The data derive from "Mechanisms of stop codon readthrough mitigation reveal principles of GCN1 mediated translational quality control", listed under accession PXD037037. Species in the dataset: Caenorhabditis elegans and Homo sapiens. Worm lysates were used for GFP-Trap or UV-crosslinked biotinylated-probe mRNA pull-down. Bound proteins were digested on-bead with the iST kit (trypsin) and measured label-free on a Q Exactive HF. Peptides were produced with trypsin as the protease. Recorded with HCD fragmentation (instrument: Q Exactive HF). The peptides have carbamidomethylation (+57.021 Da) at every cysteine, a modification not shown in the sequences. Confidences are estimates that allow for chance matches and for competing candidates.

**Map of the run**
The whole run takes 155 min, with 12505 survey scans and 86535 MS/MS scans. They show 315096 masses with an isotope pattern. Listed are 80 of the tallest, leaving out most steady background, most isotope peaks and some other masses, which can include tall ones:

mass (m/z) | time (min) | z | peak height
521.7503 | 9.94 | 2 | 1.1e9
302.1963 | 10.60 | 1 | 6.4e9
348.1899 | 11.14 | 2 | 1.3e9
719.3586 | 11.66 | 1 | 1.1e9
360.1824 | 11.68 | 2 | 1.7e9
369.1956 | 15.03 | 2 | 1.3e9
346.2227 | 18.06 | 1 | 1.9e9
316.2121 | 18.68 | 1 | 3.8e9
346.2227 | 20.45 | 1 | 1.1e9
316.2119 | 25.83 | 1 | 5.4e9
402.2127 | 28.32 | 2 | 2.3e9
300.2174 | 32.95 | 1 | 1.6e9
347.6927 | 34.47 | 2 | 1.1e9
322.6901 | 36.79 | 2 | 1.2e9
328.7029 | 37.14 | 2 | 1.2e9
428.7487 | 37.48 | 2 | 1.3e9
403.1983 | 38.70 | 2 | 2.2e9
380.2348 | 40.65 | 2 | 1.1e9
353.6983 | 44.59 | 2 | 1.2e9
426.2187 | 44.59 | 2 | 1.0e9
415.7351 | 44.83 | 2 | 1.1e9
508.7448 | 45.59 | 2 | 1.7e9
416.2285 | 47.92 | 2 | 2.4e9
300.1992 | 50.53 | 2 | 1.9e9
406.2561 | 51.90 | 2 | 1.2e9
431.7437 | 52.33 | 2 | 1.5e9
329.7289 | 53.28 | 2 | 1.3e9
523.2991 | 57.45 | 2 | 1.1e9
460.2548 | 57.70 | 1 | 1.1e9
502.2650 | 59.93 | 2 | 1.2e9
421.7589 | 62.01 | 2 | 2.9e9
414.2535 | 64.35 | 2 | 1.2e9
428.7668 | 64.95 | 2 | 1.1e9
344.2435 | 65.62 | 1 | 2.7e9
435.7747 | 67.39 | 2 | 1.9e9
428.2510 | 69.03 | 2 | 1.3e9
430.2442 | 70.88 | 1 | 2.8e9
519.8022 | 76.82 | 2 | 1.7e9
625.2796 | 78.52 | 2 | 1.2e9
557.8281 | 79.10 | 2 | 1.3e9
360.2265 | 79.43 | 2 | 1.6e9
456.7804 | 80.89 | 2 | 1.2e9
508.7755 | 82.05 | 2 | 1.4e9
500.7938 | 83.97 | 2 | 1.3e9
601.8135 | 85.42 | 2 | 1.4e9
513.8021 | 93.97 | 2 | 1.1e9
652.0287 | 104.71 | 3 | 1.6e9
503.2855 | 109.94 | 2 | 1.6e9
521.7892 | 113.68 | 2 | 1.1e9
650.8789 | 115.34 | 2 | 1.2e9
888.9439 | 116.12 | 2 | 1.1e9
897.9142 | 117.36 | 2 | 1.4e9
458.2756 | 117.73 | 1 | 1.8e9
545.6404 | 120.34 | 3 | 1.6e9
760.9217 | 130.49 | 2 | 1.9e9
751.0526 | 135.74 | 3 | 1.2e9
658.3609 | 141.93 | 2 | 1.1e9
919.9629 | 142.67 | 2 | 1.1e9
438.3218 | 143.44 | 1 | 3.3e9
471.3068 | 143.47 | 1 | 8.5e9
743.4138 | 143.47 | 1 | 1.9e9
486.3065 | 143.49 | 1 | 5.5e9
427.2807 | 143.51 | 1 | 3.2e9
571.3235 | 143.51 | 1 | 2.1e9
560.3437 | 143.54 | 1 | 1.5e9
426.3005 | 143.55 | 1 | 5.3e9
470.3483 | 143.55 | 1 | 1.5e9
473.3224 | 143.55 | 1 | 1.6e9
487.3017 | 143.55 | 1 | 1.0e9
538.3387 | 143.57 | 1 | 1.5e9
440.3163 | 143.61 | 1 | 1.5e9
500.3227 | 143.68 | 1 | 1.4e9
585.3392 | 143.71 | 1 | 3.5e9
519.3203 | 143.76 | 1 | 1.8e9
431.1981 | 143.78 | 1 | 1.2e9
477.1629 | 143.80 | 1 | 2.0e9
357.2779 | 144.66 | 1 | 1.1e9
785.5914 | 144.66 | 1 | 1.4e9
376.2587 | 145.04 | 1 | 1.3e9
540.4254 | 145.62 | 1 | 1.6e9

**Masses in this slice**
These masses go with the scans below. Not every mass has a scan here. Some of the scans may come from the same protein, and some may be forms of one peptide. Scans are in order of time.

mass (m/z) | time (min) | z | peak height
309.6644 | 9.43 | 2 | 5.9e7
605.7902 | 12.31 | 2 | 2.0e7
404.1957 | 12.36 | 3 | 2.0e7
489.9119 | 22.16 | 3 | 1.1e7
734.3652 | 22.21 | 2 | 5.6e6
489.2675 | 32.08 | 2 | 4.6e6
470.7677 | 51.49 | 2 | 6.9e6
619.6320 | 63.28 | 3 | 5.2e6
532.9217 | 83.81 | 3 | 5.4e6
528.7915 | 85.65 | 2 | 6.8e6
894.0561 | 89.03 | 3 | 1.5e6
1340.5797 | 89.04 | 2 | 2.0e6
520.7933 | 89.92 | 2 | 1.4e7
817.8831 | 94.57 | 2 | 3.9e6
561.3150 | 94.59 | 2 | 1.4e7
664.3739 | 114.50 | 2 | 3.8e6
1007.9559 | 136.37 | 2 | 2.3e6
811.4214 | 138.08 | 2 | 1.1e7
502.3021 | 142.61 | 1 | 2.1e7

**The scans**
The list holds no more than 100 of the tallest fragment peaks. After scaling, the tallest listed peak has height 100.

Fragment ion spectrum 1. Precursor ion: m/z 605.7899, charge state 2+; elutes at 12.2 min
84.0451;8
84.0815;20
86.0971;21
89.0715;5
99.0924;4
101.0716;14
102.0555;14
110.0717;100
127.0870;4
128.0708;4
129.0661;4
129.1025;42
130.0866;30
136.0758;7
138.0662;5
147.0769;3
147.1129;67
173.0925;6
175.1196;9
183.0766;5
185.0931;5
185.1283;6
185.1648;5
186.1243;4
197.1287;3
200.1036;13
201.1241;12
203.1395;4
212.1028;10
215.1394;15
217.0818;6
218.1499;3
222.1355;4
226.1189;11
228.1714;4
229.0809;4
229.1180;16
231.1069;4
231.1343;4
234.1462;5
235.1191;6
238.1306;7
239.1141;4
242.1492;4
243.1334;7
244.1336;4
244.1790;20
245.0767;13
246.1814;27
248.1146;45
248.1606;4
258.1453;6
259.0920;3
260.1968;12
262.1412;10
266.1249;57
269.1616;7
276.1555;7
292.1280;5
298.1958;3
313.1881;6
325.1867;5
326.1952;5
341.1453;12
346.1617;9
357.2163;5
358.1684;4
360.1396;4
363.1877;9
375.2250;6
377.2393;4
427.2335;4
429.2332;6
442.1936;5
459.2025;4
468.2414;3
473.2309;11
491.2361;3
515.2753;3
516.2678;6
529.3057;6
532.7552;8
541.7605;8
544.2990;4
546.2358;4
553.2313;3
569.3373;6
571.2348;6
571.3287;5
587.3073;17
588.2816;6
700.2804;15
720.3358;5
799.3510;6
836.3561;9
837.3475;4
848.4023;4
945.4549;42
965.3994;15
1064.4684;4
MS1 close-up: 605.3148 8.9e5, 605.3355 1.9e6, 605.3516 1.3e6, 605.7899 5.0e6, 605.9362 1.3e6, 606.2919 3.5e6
Sequence: GAHPQDTEEVK, probability 0.99
Source protein: Prolyl carboxy peptidase like protein 5 (pcp-5, P34676)
Fragment matches:
* 84.0451 = imm(E-H2O)
* 84.0815 = imm(K-NH3)
* 101.0716 = a2+
* 102.0555 = imm(E)
* 110.0717 = imm(H)
* 129.0661 = b2+
* 129.1025 = y1-H2O+
* 130.0866 = y1-NH3+
* 147.1129 = y1+
* 201.1241 = internal EV-CO
* 217.0818 = internal DT
* 226.1189 = internal PQ
* 228.1714 = y2-H2O+
* 229.1180 = internal EV
* 235.1191 = internal HP
* 238.1306 = a3+
* 246.1814 = y2+
* 248.1146 = b3-H2O+
* 259.0920 = internal EE
* 266.1249 = b3+
* 341.1453 = internal PQD
* 357.2163 = y3-H2O+
* 360.1396 = internal TEE
* 375.2250 = y3+
* 442.1936 = internal PQDT
* 473.2309 = y8++
* 491.2361 = b5+
* 532.7552 = y9-H2O++
* 541.7605 = y9++
* 571.2348 = internal PQDTE
* 587.3073 = y5-H2O+
* 700.2804 = internal PQDTEE
* 720.3358 = y6+
* 836.3561 = b8+
* 848.4023 = y7+
* 945.4549 = y8+
* 965.3994 = b9+
* 1064.4684 = b10+

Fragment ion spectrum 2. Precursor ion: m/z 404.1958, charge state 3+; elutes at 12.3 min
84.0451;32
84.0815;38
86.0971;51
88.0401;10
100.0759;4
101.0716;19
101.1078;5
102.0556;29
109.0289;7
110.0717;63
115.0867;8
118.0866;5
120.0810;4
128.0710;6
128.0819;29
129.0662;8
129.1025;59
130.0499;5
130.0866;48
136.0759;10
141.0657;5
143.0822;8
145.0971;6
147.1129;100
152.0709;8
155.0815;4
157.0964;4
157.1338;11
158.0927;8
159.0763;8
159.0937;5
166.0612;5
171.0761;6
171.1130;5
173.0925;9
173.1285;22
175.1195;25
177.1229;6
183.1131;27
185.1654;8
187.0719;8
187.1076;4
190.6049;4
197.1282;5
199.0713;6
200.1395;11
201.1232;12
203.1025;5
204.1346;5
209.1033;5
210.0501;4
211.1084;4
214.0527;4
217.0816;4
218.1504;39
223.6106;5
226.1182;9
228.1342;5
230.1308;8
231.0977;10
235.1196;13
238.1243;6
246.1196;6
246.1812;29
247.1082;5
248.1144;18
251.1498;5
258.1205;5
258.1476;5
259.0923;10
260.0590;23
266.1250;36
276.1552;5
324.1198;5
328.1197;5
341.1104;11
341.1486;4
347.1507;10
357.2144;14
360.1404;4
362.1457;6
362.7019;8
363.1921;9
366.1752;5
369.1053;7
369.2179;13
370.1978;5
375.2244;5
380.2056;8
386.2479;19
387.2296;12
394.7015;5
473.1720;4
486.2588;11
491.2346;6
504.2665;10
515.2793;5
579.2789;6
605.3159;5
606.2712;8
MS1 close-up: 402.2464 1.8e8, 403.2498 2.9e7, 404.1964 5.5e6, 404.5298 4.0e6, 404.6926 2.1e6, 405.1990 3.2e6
The same neutral mass as scan 1, in a different charge state and at about the same time. The peaks in common include scan 1's b2+, b3+, b5+, y1+, y2+ and y3+.
Sequence: GAHPQDTEEVK, probability 0.99
Source protein: Prolyl carboxy peptidase like protein 5 (pcp-5, P34676)
Fragment matches:
* 84.0451 = imm(E-H2O)
* 84.0815 = imm(K-NH3)
* 88.0401 = imm(D)
* 101.0716 = a2+
* 101.1078 = imm(K)
* 102.0556 = imm(E)
* 110.0717 = imm(H)
* 129.0662 = b2+
* 129.1025 = y1-H2O+
* 130.0866 = y1-NH3+
* 147.1129 = y1+
* 246.1196 = b5++
* 246.1812 = y2+
* 248.1144 = b3-H2O+
* 266.1250 = b3+
* 341.1486 = internal PQD
* 357.2144 = y3-H2O+
* 360.1404 = internal TEE
* 375.2244 = y3+
* 486.2588 = y4-H2O+
* 491.2346 = b5+
* 504.2665 = y4+
* 605.3159 = y5+

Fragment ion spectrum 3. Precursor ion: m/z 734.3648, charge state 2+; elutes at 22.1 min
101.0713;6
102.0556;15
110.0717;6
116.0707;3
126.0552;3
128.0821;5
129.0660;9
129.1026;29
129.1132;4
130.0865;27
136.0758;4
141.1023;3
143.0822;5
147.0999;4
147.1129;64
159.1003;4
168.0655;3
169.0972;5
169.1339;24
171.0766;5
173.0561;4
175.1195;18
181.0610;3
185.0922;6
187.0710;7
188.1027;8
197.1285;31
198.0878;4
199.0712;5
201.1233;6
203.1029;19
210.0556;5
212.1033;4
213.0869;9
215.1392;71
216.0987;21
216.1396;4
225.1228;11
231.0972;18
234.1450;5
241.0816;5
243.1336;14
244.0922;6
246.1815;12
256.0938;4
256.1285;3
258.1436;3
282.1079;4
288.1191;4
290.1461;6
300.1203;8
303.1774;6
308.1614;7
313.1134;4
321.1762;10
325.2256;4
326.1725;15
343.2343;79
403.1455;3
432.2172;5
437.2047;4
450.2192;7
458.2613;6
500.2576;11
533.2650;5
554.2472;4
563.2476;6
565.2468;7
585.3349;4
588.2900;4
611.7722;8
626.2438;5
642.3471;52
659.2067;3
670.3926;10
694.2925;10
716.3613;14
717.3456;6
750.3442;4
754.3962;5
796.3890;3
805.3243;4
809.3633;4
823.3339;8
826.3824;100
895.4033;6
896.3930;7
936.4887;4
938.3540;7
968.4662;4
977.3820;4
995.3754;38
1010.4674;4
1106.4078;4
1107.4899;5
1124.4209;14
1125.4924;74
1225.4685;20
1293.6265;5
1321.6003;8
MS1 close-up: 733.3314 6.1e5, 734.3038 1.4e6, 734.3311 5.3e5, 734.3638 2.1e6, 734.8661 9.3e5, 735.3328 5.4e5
Sequence: SQQRPNDPSDPVK, probability 0.99
Source protein: EGF-like domain-containing protein (kola-2, Q21850)
Fragment matches:
* 101.0713 = imm(Q)
* 129.1026 = y1-H2O+
* 129.1132 = imm(R)
* 130.0865 = y1-NH3+
* 147.1129 = y1+
* 169.1339 = internal PV-CO
* 185.0922 = internal PS
* 188.1027 = a2+
* 197.1285 = internal PV
* 198.0878 = b2-H2O+
* 199.0712 = b2-NH3+
* 212.1033 = internal PN
* 213.0869 = internal DP
* 216.0987 = b2+
* 246.1815 = y2+
* 282.1079 = internal DPS-H2O
* 300.1203 = internal DPS
* 325.2256 = y3-H2O+
* 343.2343 = y3+
* 458.2613 = y4+
* 500.2576 = b4+
* 554.2472 = b10-H2O++
* 563.2476 = b10++
* 611.7722 = b11++
* 626.2438 = internal PNDPSD
* 642.3471 = y6+
* 826.3824 = b7+
* 968.4662 = y9+
* 1010.4674 = b9+
* 1107.4899 = b10-H2O+
* 1125.4924 = b10+

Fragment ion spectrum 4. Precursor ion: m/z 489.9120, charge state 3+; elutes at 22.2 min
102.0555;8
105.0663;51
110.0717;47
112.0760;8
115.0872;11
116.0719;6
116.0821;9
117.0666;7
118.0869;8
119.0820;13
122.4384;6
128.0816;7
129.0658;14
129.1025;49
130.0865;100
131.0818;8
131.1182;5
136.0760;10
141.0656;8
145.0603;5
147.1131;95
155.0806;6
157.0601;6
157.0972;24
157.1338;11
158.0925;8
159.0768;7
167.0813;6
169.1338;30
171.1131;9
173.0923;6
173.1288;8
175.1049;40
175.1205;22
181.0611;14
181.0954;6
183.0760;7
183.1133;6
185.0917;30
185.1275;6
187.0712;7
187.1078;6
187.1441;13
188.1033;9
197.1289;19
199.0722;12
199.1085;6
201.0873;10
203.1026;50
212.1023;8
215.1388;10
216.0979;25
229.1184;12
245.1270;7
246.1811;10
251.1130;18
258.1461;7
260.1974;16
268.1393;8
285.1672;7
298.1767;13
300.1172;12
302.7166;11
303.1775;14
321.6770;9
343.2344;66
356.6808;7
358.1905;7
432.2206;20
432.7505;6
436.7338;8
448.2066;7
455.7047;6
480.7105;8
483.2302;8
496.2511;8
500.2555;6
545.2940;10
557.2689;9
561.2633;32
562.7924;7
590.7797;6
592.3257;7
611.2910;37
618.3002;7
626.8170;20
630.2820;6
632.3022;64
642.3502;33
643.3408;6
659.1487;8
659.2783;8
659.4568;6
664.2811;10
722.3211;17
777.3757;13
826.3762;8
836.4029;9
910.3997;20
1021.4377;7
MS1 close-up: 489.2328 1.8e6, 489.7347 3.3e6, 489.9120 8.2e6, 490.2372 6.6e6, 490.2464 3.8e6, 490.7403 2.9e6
The same neutral mass as scan 3, at another charge and at about the same time. Shared peaks include scan 3's b2+, b4+, b7+, y1+, y2+, y3+ and y6+.
Sequence: SQQRPNDPSDPVK, probability 0.99
Source protein: EGF-like domain-containing protein (kola-2, Q21850)
Fragment matches:
* 129.1025 = y1-H2O+
* 130.0865 = y1-NH3+
* 147.1131 = y1+
* 188.1033 = a2+
* 199.0722 = b2-NH3+
* 216.0979 = b2+
* 246.1811 = y2+
* 300.1172 = internal DPS
* 321.6770 = y6++
* 343.2344 = y3+
* 483.2302 = b4-NH3+
* 500.2555 = b4+
* 545.2940 = y5+
* 562.7924 = y10++
* 618.3002 = y11-NH3++
* 626.8170 = y11++
* 642.3502 = y6+
* 826.3762 = b7+

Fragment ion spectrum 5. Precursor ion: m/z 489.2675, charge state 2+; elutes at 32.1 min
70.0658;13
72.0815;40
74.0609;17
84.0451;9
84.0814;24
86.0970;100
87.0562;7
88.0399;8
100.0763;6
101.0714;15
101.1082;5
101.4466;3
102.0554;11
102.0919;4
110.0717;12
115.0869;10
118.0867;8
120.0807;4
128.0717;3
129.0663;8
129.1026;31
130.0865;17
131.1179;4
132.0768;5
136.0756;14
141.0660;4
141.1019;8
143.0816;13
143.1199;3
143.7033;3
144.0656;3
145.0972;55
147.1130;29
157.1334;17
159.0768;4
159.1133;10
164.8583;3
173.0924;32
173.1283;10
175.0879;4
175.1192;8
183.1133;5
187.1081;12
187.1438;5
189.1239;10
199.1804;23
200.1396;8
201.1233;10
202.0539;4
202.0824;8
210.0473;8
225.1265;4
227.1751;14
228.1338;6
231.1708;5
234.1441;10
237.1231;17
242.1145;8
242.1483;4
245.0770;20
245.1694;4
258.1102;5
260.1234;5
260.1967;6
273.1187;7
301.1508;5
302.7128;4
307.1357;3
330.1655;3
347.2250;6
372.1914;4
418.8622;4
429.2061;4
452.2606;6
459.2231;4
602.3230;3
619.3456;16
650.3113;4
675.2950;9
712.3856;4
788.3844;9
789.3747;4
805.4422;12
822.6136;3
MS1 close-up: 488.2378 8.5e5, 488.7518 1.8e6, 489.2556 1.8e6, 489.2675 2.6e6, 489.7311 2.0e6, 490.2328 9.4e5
Sequence: TASVSNALSK, probability 0.99
Source protein: EGF-like domain-containing protein (kola-2, Q21850)
Fragment matches:
* 72.0815 = imm(V)
* 74.0609 = a1+
* 84.0814 = imm(K-NH3)
* 86.0970 = imm(L/I)
* 87.0562 = imm(N)
* 101.1082 = imm(K)
* 129.1026 = y1-H2O+
* 130.0865 = y1-NH3+
* 145.0972 = a2+
* 147.1130 = y1+
* 173.0924 = b2+
* 234.1441 = y2+
* 242.1145 = b3-H2O+
* 260.1234 = b3+
* 273.1187 = internal SNA
* 301.1508 = internal VSN
* 347.2250 = y3+
* 602.3230 = y6-NH3+
* 619.3456 = y6+
* 805.4422 = y8+

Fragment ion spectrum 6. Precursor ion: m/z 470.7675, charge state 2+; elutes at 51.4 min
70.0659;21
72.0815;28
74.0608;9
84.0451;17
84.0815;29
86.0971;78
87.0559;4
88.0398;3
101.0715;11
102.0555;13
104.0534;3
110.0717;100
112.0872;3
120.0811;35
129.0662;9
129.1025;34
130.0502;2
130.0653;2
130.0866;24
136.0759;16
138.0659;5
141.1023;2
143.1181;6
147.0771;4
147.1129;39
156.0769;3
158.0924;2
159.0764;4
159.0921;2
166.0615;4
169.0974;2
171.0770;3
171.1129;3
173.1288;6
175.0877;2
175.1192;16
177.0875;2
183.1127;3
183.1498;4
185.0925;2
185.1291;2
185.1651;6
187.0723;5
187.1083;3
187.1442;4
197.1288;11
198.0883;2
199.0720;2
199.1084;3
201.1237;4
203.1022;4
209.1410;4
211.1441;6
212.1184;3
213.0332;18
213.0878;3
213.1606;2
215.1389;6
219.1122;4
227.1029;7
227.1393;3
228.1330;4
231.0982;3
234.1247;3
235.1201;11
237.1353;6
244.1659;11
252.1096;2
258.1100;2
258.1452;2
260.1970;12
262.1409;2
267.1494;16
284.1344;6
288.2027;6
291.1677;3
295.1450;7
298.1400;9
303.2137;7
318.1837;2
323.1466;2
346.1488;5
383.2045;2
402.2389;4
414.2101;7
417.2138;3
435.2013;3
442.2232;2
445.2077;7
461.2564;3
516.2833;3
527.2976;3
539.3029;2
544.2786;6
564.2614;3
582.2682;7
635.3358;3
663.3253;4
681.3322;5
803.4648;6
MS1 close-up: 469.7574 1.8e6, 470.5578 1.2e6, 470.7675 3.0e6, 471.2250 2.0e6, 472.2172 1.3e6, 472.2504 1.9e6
Sequence: HPEAFVLK, probability 0.98
Source protein: Glutathione synthetase (gss-1, Q21549)
Fragment matches:
* 70.0659 = imm(P)
* 72.0815 = imm(V)
* 84.0451 = imm(E-H2O)
* 84.0815 = imm(K-NH3)
* 86.0971 = imm(L/I)
* 102.0555 = imm(E)
* 110.0717 = imm(H)
* 120.0811 = imm(F)
* 129.1025 = y1-H2O+
* 130.0866 = y1-NH3+
* 147.1129 = y1+
* 185.1651 = internal VL-CO
* 199.1084 = internal PE-CO
* 213.1606 = internal VL
* 219.1122 = internal AF
* 227.1029 = internal PE
* 235.1201 = b2+
* 260.1970 = y2+
* 298.1400 = internal PEA
* 318.1837 = internal AFV
* 346.1488 = b3-H2O+
* 402.2389 = y7++
* 435.2013 = b4+
* 445.2077 = internal PEAF
* 544.2786 = internal PEAFV
* 564.2614 = b5-H2O+
* 582.2682 = b5+
* 663.3253 = b6-H2O+
* 681.3322 = b6+
* 803.4648 = y7+

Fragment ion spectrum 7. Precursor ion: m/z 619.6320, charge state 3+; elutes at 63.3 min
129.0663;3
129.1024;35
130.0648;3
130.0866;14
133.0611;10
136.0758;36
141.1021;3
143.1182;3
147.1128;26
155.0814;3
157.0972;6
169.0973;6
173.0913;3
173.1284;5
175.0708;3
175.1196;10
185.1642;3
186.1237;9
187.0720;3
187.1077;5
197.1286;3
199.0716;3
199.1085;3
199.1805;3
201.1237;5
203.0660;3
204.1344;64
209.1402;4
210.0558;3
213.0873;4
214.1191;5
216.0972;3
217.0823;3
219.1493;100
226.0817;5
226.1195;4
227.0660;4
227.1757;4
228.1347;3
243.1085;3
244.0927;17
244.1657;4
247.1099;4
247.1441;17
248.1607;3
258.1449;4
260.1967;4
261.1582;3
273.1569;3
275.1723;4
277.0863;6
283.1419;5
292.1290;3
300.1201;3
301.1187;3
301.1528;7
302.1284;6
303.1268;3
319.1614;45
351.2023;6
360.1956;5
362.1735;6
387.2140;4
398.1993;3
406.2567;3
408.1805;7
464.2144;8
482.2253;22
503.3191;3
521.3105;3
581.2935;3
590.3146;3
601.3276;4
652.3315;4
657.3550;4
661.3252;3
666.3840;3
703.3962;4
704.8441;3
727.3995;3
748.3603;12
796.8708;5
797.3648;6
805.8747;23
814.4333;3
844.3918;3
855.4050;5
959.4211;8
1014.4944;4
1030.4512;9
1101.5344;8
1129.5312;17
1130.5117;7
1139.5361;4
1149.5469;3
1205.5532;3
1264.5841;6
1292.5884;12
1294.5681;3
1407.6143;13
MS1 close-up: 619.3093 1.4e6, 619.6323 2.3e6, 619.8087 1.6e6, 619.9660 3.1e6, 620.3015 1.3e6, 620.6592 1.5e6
Sequence: FVDSSGNLRNDAVYN(+0.98)GK, probability 0.99
Source protein: EGF-like domain-containing protein (kola-2, Q21850)
Fragment matches:
* 129.1024 = y1-H2O+
* 130.0866 = y1-NH3+
* 136.0758 = imm(Y)
* 147.1128 = y1+
* 175.0708 = internal SS
* 186.1237 = y2-H2O+
* 187.0720 = internal DA
* 187.1077 = y2-NH3+
* 203.0660 = internal DS
* 204.1344 = y2+
* 219.1493 = a2+
* 228.1347 = internal NL
* 247.1441 = b2+
* 301.1528 = y3-H2O+
* 319.1614 = y3+
* 362.1735 = b3+
* 464.2144 = y4-H2O+
* 482.2253 = y4+
* 581.2935 = y5+
* 652.3315 = y6+
* 661.3252 = y12++
* 704.8441 = y13++
* 748.3603 = y14++
* 796.8708 = y15-H2O++
* 797.3648 = y15-NH3++
* 805.8747 = y15++
* 855.4050 = y16++
* 1205.5532 = b11+

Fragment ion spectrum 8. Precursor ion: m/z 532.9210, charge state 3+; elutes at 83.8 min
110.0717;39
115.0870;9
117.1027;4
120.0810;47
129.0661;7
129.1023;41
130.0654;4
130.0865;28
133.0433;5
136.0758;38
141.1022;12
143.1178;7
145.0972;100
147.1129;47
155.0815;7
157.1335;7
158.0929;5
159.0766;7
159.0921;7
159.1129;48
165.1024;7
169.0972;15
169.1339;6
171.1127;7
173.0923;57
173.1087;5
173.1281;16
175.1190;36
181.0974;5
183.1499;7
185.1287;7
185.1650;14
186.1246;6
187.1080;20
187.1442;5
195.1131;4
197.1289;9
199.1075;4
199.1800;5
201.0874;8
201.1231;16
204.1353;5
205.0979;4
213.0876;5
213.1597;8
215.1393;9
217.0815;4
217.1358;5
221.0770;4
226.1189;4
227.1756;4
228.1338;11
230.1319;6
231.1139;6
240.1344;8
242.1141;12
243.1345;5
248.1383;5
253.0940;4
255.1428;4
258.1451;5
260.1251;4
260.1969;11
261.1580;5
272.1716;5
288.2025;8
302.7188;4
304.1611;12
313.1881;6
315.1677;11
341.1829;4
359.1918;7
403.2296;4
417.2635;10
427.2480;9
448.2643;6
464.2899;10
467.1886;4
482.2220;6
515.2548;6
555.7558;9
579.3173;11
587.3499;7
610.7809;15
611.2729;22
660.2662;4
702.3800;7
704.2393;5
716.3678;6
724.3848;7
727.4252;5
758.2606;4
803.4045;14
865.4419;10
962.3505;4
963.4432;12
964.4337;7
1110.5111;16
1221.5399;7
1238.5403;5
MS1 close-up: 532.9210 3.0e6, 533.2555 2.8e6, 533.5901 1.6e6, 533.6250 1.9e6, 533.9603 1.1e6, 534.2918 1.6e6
Sequence: TASVQFCSHDGFLK, probability 0.99
Source protein: EGF-like domain-containing protein (kola-2, Q21850)
Fragment matches:
* 110.0717 = imm(H)
* 120.0810 = imm(F)
* 129.1023 = y1-H2O+
* 130.0865 = y1-NH3+
* 133.0433 = imm(C(cam))
* 145.0972 = a2+
* 147.1129 = y1+
* 155.0815 = b2-H2O+
* 159.0766 = internal AS
* 159.1129 = internal SV-CO
* 169.0972 = internal SV-H2O
* 173.0923 = b2+
* 187.1080 = internal SV
* 204.1353 = y3++
* 205.0979 = internal GF
* 228.1338 = internal VQ
* 240.1344 = internal ASV-H2O
* 242.1141 = b3-H2O+
* 253.0940 = internal HD
* 258.1451 = internal ASV
* 260.1251 = b3+
* 260.1969 = y2+
* 261.1580 = internal FL
* 315.1677 = internal SVQ
* 341.1829 = b4-H2O+
* 359.1918 = b4+
* 464.2899 = y4+
* 482.2220 = y8++
* 555.7558 = y9++
* 579.3173 = y5+
* 610.7809 = y10-H2O++
* 611.2729 = y10-NH3++
* 660.2662 = b12-H2O++
* 716.3678 = y6+
* 803.4045 = y7+
* 963.4432 = y8+
* 1110.5111 = y9+
* 1221.5399 = y10-NH3+
* 1238.5403 = y10+

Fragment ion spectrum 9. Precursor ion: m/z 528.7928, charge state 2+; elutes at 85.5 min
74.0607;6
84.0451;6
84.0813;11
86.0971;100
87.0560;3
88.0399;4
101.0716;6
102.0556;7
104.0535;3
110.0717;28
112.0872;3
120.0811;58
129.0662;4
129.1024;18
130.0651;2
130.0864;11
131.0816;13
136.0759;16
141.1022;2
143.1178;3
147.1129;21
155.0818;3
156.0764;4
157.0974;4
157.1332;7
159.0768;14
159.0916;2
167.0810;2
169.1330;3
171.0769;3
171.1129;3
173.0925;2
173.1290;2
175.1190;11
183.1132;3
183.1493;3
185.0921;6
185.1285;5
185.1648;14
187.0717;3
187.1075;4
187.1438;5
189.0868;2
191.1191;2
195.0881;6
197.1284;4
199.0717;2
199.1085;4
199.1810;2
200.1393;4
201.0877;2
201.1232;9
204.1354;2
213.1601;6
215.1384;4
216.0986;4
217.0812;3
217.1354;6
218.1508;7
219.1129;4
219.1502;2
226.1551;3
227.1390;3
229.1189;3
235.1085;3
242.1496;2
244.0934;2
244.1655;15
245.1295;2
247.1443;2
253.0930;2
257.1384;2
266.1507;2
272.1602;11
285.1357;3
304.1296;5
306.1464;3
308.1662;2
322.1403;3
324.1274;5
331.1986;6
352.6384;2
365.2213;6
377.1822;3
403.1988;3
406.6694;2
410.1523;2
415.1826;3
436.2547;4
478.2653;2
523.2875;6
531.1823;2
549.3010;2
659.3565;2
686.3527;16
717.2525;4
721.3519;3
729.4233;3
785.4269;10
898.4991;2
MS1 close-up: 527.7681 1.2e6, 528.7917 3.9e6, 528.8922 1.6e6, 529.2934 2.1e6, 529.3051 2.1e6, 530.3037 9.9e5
Sequence: SAIVYSAFAK, probability 0.99
Source protein: EGF-like domain-containing protein (kola-2, Q21850)
Fragment matches:
* 84.0813 = imm(K-NH3)
* 86.0971 = imm(L/I)
* 120.0811 = imm(F)
* 129.1024 = y1-H2O+
* 130.0864 = y1-NH3+
* 131.0816 = a2+
* 136.0759 = imm(Y)
* 147.1129 = y1+
* 157.1332 = internal AI-CO
* 159.0768 = b2+
* 185.1285 = internal AI
* 185.1648 = internal IV-CO
* 191.1191 = internal AF-CO
* 200.1393 = y2-H2O+
* 201.1232 = y2-NH3+
* 213.1601 = internal IV
* 218.1508 = y2+
* 219.1129 = internal AF
* 244.1655 = a3+
* 272.1602 = b3+
* 304.1296 = internal YSA-H2O
* 306.1464 = internal SAF
* 322.1403 = internal YSA
* 365.2213 = y3+
* 377.1822 = internal SAFA
* 436.2547 = y4+
* 523.2875 = y5+
* 686.3527 = y6+
* 785.4269 = y7+
* 898.4991 = y8+

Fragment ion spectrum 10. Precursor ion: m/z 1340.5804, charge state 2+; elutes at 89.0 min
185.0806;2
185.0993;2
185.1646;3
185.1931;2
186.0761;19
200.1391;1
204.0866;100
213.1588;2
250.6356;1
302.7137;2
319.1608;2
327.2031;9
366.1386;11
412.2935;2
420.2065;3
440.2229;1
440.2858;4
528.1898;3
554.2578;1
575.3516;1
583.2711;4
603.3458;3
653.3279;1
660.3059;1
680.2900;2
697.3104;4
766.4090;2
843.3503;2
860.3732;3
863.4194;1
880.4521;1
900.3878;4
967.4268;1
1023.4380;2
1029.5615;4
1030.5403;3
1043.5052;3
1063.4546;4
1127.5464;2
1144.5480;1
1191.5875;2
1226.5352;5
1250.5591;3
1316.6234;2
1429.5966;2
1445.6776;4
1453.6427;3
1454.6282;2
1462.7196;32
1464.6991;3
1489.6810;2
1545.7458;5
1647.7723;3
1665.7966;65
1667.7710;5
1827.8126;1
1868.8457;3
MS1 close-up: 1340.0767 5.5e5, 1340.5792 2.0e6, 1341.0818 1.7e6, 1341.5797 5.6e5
Sequence: IVNLYYN(+1216.42)YTGDK with an M+1 precursor, probability 0.90
Source protein: Prolyl carboxy peptidase like protein 5 (pcp-5, P34676)
Fragment matches:
* 185.1646 = a2+
* 186.0761 = oxonium HexNAc-H2O
* 204.0866 = oxonium HexNAc
* 213.1588 = b2+
* 319.1608 = y3+
* 327.2031 = b3+
* 366.1386 = oxonium HexHexNAc
* 420.2065 = y4+
* 440.2858 = b4+
* 528.1898 = oxonium Hex2HexNAc
* 554.2578 = internal NLYY
* 575.3516 = a5+
* 583.2711 = y5+
* 603.3458 = b5+
* 680.2900 = y6-NH3+
* 697.3104 = y6+
* 766.4090 = b6+
* 843.3503 = y7-NH3+
* 860.3732 = y7+
* 863.4194 = b7-NH3+
* 880.4521 = b7+
* 1023.4380 = y8+
* 1043.5052 = b8+
* 1127.5464 = b9-NH3+
* 1144.5480 = b9+
* 1250.5591 = y10+
* 1316.6234 = b11+
* 1462.7196 = Y0+
* 1665.7966 = Y1+
* 1868.8457 = Y2+

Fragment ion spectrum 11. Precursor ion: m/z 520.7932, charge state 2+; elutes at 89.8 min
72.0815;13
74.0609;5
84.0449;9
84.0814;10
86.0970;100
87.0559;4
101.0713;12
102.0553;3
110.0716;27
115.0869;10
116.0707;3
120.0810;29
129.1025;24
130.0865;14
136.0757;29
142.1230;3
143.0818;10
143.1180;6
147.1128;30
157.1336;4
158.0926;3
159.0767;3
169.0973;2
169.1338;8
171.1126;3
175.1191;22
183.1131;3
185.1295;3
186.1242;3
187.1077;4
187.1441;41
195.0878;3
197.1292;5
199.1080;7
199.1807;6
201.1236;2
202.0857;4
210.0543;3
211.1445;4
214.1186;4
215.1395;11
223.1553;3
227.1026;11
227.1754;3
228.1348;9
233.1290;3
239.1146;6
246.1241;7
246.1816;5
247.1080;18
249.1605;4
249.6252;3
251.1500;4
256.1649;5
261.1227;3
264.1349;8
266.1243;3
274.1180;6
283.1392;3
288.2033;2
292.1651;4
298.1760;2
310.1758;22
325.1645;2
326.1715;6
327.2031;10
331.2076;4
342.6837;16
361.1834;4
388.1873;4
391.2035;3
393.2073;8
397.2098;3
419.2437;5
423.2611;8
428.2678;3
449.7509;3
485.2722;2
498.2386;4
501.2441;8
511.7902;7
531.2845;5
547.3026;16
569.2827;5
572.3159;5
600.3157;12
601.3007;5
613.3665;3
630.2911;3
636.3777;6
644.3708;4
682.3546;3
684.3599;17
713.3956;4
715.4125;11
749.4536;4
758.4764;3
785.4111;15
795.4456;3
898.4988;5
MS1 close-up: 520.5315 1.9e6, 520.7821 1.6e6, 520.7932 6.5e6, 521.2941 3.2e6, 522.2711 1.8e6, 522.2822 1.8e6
Sequence: QYLNVLYK, probability 0.98
Source protein: Prolyl carboxy peptidase like protein 5 (pcp-5, P34676)
Fragment matches:
* 72.0815 = imm(V)
* 84.0449 = imm(Q-NH3)
* 84.0814 = imm(K-NH3)
* 86.0970 = imm(L/I)
* 87.0559 = imm(N)
* 101.0713 = a1+
* 129.1025 = y1-H2O+
* 130.0865 = y1-NH3+
* 136.0757 = imm(Y)
* 147.1128 = y1+
* 264.1349 = a2+
* 274.1180 = b2-H2O+
* 292.1651 = y2-H2O+
* 310.1758 = y2+
* 327.2031 = internal LNV
* 388.1873 = b3-NH3+
* 423.2611 = y3+
* 501.2441 = b4-H2O+
* 511.7902 = prec-H2O++
* 600.3157 = b5-H2O+
* 601.3007 = b5-NH3+
* 636.3777 = y5+
* 713.3956 = b6-H2O+
* 749.4536 = y6+
Likely co-fragmented peptide: TITGFQTHTTPVLLAHGER, charge 4, m/z 520.53; its peaks: y1+ 175.1191, b2+ 215.1395, y3+ 361.1834, y4+ 498.2386, y5+ 569.2827, y7+ 795.4456

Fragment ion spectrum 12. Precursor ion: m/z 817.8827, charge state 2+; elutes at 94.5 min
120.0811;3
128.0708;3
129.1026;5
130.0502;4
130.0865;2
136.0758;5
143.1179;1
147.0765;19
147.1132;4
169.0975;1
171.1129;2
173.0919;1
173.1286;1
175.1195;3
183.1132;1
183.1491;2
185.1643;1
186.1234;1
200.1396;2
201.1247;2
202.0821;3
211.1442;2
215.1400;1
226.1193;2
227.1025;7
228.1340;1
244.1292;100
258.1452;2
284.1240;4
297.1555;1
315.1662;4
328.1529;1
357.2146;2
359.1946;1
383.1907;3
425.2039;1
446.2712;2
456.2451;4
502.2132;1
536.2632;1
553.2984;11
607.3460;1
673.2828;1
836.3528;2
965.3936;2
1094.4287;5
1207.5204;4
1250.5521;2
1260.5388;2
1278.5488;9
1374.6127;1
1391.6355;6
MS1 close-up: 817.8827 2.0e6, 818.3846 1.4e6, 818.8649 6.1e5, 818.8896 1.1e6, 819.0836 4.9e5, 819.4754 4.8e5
Sequence: KEDEGNYEELAIPQ, probability 0.99
Source protein: Uncharacterized protein (CELE_Y53F4A.2, Q9NAC9)
Fragment matches:
* 130.0502 = y1-NH3+
* 136.0758 = imm(Y)
* 147.0765 = y1+
* 183.1491 = internal IP-CO
* 211.1442 = internal IP
* 226.1193 = y2-H2O+
* 227.1025 = y2-NH3+
* 244.1292 = y2+
* 258.1452 = b2+
* 357.2146 = y3+
* 502.2132 = b4+
* 673.2828 = b6+
* 836.3528 = b7+
* 965.3936 = b8+
* 1094.4287 = b9+
* 1207.5204 = b10+
* 1250.5521 = a11+
* 1260.5388 = b11-H2O+
* 1278.5488 = b11+
* 1374.6127 = b12-NH3+
* 1391.6355 = b12+

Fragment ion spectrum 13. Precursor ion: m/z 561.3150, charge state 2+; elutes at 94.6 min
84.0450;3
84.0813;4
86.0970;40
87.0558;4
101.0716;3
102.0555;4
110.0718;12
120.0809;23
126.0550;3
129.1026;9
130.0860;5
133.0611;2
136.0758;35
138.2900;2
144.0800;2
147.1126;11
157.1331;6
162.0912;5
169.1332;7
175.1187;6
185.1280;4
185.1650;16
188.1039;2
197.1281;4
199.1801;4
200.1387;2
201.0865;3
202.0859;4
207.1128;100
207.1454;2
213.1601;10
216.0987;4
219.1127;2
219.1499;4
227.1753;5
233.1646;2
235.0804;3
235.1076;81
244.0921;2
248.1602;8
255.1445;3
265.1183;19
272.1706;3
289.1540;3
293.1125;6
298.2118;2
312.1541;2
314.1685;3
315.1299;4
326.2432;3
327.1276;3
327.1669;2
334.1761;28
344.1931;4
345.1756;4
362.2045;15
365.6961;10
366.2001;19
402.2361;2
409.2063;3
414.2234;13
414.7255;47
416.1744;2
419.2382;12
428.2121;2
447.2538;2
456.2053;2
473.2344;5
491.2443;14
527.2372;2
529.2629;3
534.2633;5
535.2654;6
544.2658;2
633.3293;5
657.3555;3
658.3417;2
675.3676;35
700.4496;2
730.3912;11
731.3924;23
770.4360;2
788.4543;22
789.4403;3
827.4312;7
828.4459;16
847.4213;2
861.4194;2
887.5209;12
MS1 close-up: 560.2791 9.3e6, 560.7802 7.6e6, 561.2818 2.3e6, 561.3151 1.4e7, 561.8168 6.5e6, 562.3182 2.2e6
Sequence: SFVILAENTK, probability 0.99
Source protein: EGF-like domain-containing protein (kola-2, Q21850)
Fragment matches:
* 84.0450 = imm(E-H2O)
* 84.0813 = imm(K-NH3)
* 86.0970 = imm(L/I)
* 87.0558 = imm(N)
* 102.0555 = imm(E)
* 120.0809 = imm(F)
* 129.1026 = y1-H2O+
* 130.0860 = y1-NH3+
* 147.1126 = y1+
* 157.1331 = internal LA-CO
* 185.1280 = internal LA
* 185.1650 = internal VI-CO
* 188.1039 = internal NT-CO
* 199.1801 = internal IL-CO
* 201.0865 = internal AE
* 207.1128 = a2+
* 213.1601 = internal VI
* 216.0987 = internal NT
* 227.1753 = internal IL
* 235.1076 = b2+
* 244.0921 = internal EN
* 248.1602 = y2+
* 298.2118 = internal ILA
* 314.1685 = internal LAE
* 315.1299 = internal AEN
* 326.2432 = internal VIL
* 334.1761 = b3+
* 344.1931 = y3-H2O+
* 345.1756 = y3-NH3+
* 362.2045 = y3+
* 416.1744 = internal AENT
* 428.2121 = internal LAEN
* 473.2344 = y4-H2O+
* 491.2443 = y4+
* 657.3555 = y6-H2O+
* 658.3417 = y6-NH3+
* 675.3676 = y6+
* 770.4360 = y7-H2O+
* 788.4543 = y7+
* 887.5209 = y8+

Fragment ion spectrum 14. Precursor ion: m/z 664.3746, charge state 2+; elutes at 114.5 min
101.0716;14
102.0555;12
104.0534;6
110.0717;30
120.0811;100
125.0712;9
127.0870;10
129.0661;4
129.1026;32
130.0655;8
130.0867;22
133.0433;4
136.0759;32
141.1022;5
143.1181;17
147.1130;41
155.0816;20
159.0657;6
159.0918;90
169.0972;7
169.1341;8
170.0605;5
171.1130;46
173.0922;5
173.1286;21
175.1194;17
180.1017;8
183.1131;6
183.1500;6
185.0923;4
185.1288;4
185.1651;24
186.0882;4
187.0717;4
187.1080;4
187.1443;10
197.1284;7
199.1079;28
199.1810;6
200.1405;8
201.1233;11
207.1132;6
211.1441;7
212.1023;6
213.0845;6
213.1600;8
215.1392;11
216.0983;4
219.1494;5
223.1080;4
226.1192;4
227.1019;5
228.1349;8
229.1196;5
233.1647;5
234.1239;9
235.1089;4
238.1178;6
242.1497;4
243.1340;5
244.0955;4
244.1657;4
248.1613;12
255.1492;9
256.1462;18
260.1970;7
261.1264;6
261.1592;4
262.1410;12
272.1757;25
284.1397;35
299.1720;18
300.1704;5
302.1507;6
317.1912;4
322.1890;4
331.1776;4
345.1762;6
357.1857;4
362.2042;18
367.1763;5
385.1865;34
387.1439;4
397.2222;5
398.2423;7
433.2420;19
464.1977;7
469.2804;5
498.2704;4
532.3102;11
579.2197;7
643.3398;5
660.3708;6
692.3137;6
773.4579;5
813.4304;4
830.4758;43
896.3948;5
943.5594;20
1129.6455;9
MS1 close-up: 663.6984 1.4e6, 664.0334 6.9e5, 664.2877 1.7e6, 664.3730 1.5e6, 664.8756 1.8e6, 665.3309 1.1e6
Sequence: TPWIGLQVANTK, probability 0.99
Source protein: Glutathione synthetase (gss-1, Q21549)
Fragment matches:
* 101.0716 = imm(Q)
* 129.1026 = y1-H2O+
* 130.0867 = y1-NH3+
* 147.1130 = y1+
* 159.0918 = imm(W)
* 171.1130 = a2+
* 199.1079 = b2+
* 248.1613 = y2+
* 299.1720 = internal GLQ
* 345.1762 = y3-NH3+
* 362.2042 = y3+
* 367.1763 = b3-H2O+
* 385.1865 = b3+
* 397.2222 = internal PWI
* 398.2423 = internal GLQV
* 433.2420 = y4+
* 498.2704 = b4+
* 532.3102 = y5+
* 643.3398 = y6-NH3+
* 660.3708 = y6+
* 773.4579 = y7+
* 830.4758 = y8+
* 943.5594 = y9+
* 1129.6455 = y10+

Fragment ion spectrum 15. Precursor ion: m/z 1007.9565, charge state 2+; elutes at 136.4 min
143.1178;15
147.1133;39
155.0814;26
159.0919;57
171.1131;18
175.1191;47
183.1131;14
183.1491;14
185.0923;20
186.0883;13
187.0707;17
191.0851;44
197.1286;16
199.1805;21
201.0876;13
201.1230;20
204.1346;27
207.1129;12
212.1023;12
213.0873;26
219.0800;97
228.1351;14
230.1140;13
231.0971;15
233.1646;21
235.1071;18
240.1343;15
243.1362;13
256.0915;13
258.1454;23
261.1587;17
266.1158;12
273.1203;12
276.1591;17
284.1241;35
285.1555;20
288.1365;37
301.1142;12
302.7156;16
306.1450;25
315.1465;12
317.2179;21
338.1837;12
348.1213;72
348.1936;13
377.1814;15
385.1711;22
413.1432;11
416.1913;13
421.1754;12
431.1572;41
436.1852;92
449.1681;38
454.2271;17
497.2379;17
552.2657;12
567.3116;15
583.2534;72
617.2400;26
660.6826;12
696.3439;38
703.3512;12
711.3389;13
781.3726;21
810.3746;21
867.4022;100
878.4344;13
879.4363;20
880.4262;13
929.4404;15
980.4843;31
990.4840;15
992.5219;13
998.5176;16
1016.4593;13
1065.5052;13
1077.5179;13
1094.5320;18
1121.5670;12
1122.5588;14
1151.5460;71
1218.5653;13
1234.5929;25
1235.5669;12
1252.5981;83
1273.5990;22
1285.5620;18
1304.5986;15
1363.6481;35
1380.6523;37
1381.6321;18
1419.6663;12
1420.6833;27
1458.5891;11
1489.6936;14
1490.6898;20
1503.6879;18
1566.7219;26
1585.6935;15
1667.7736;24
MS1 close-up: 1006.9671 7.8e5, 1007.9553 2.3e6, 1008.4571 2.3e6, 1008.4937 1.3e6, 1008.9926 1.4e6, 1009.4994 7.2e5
Sequence: M(+15.99)AETWQTGNIGNLFCEK, probability 0.99
Source protein: EGF-like domain-containing protein (kola-2, Q21850)
Fragment matches:
* 143.1178 = internal IG-CO
* 147.1133 = y1+
* 155.0814 = b2-CH4SO+
* 159.0919 = imm(W)
* 171.1131 = internal IG
* 191.0851 = a2+
* 201.0876 = internal AE
* 212.1023 = internal QT-H2O
* 213.0873 = internal ET-H2O
* 219.0800 = b2+
* 228.1351 = internal NI
* 230.1140 = internal QT
* 231.0971 = internal ET
* 233.1646 = internal LF-CO
* 258.1454 = y2-H2O+
* 261.1587 = internal LF
* 273.1203 = internal TGN
* 276.1591 = y2+
* 284.1241 = b3-CH4SO+
* 285.1555 = internal GNI
* 315.1465 = internal WQ
* 348.1213 = b3+
* 385.1711 = b4-CH4SO+
* 416.1913 = internal TWQ
* 421.1754 = a4+
* 431.1572 = b4-H2O+
* 436.1852 = y3+
* 449.1681 = b4+
* 583.2534 = y4+
* 617.2400 = b5-H2O+
* 696.3439 = y5+
* 810.3746 = y6+
* 867.4022 = y7+
* 980.4843 = y8+
* 1077.5179 = y9-NH3+
* 1094.5320 = y9+
* 1151.5460 = y10+
* 1234.5929 = y11-H2O+
* 1235.5669 = y11-NH3+
* 1252.5981 = y11+
* 1363.6481 = y12-NH3+
* 1380.6523 = y12+
* 1566.7219 = y13+
* 1667.7736 = y14+

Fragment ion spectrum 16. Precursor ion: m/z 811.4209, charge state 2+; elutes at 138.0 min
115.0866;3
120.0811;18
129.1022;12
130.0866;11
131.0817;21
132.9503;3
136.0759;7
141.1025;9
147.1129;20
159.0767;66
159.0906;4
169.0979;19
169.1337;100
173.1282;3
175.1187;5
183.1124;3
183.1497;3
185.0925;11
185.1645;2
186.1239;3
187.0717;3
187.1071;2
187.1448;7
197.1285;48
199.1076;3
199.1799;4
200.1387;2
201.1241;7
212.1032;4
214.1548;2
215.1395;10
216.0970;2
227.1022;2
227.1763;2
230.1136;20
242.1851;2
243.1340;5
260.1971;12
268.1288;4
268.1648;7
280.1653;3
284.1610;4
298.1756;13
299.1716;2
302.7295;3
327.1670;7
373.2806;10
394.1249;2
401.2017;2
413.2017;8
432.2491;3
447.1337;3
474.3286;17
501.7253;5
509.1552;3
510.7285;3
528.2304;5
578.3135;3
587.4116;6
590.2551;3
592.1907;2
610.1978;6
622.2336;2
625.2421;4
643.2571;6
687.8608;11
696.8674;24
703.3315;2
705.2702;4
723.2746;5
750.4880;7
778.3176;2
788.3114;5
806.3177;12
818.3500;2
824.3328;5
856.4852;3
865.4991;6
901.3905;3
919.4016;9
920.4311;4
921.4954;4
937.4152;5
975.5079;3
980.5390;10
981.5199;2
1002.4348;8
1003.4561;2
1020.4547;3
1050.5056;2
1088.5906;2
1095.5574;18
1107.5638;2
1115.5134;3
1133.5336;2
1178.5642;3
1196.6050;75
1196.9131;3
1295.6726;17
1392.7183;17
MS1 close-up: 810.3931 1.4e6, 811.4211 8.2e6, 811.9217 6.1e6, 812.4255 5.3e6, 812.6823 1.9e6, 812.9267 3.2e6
Sequence: SAAPVTDDDYLTLLK, probability 0.99
Source protein: EGF-like domain-containing protein (kola-2, Q21850)
Fragment matches:
* 129.1022 = y1-H2O+
* 130.0866 = y1-NH3+
* 131.0817 = a2+
* 136.0759 = imm(Y)
* 141.1025 = internal AP-CO
* 147.1129 = y1+
* 159.0767 = b2+
* 169.0979 = internal AP
* 169.1337 = internal PV-CO
* 173.1282 = internal VT-CO
* 183.1124 = internal VT-H2O
* 187.1448 = internal LT-CO
* 197.1285 = internal PV
* 199.1799 = internal LL-CO
* 201.1241 = internal VT
* 212.1032 = b3-H2O+
* 215.1395 = internal LT
* 227.1763 = internal LL
* 230.1136 = b3+
* 242.1851 = y2-H2O+
* 260.1971 = y2+
* 268.1648 = internal APV
* 280.1653 = internal PVT-H2O
* 298.1756 = internal PVT
* 299.1716 = a4+
* 327.1670 = b4+
* 373.2806 = y3+
* 394.1249 = internal DDY
* 413.2017 = internal PVTD
* 447.1337 = internal TDDD
* 474.3286 = y4+
* 509.1552 = internal DDDY
* 528.2304 = internal PVTDD
* 587.4116 = y5+
* 643.2571 = internal PVTDDD
* 687.8608 = y12-H2O++
* 696.8674 = y12++
* 865.4991 = y7+
* 980.5390 = y8+
* 1095.5574 = y9+
* 1196.6050 = y10+
* 1295.6726 = y11+
* 1392.7183 = y12+

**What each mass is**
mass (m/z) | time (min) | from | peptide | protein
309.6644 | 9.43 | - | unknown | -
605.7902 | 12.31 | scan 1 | GAHPQDTEEVK | pcp-5
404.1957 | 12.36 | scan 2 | GAHPQDTEEVK | pcp-5
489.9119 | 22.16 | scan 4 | SQQRPNDPSDPVK | kola-2
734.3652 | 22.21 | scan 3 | SQQRPNDPSDPVK | kola-2
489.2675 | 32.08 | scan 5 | TASVSNALSK | kola-2
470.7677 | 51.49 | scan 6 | HPEAFVLK | gss-1
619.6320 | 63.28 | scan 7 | FVDSSGNLRNDAVYN(+0.98)GK | kola-2
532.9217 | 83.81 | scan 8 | TASVQFCSHDGFLK | kola-2
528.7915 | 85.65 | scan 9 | SAIVYSAFAK | kola-2
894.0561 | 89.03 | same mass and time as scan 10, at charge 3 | IVNLYYN(+1216.42)YTGDK with an M+1 precursor | pcp-5
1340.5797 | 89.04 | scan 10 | IVNLYYN(+1216.42)YTGDK with an M+1 precursor | pcp-5
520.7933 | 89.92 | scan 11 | QYLNVLYK | pcp-5
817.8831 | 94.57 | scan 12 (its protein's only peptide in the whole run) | KEDEGNYEELAIPQ | Uncharacterized protein (Q9NAC9) (rests on one peptide)
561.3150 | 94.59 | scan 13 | SFVILAENTK | kola-2
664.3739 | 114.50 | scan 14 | TPWIGLQVANTK | gss-1
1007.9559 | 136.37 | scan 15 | M(+15.99)AETWQTGNIGNLFCEK | kola-2
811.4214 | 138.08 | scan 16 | SAAPVTDDDYLTLLK | kola-2
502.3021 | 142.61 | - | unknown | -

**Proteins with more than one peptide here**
- Scans 1, 2, 10 and 11: 3 peptides of Prolyl carboxy peptidase like protein 5 (pcp-5, P34676). These scans cover residues 248-255, 326-337 and 472-482 of its 507 residues.
- Scans 3, 4, 5, 7, 8, 9, 13, 15 and 16: 8 peptides of EGF-like domain-containing protein (kola-2, Q21850). These scans cover residues 31-44, 125-141, 536-545, 616-628, 837-853, 1605-1614, 1658-1667 and 1853-1867 of its 1943 residues.
- Scans 6 and 14: 2 peptides of Glutathione synthetase (gss-1, Q21549). These scans cover residues 309-320 and 372-379 of its 490 residues.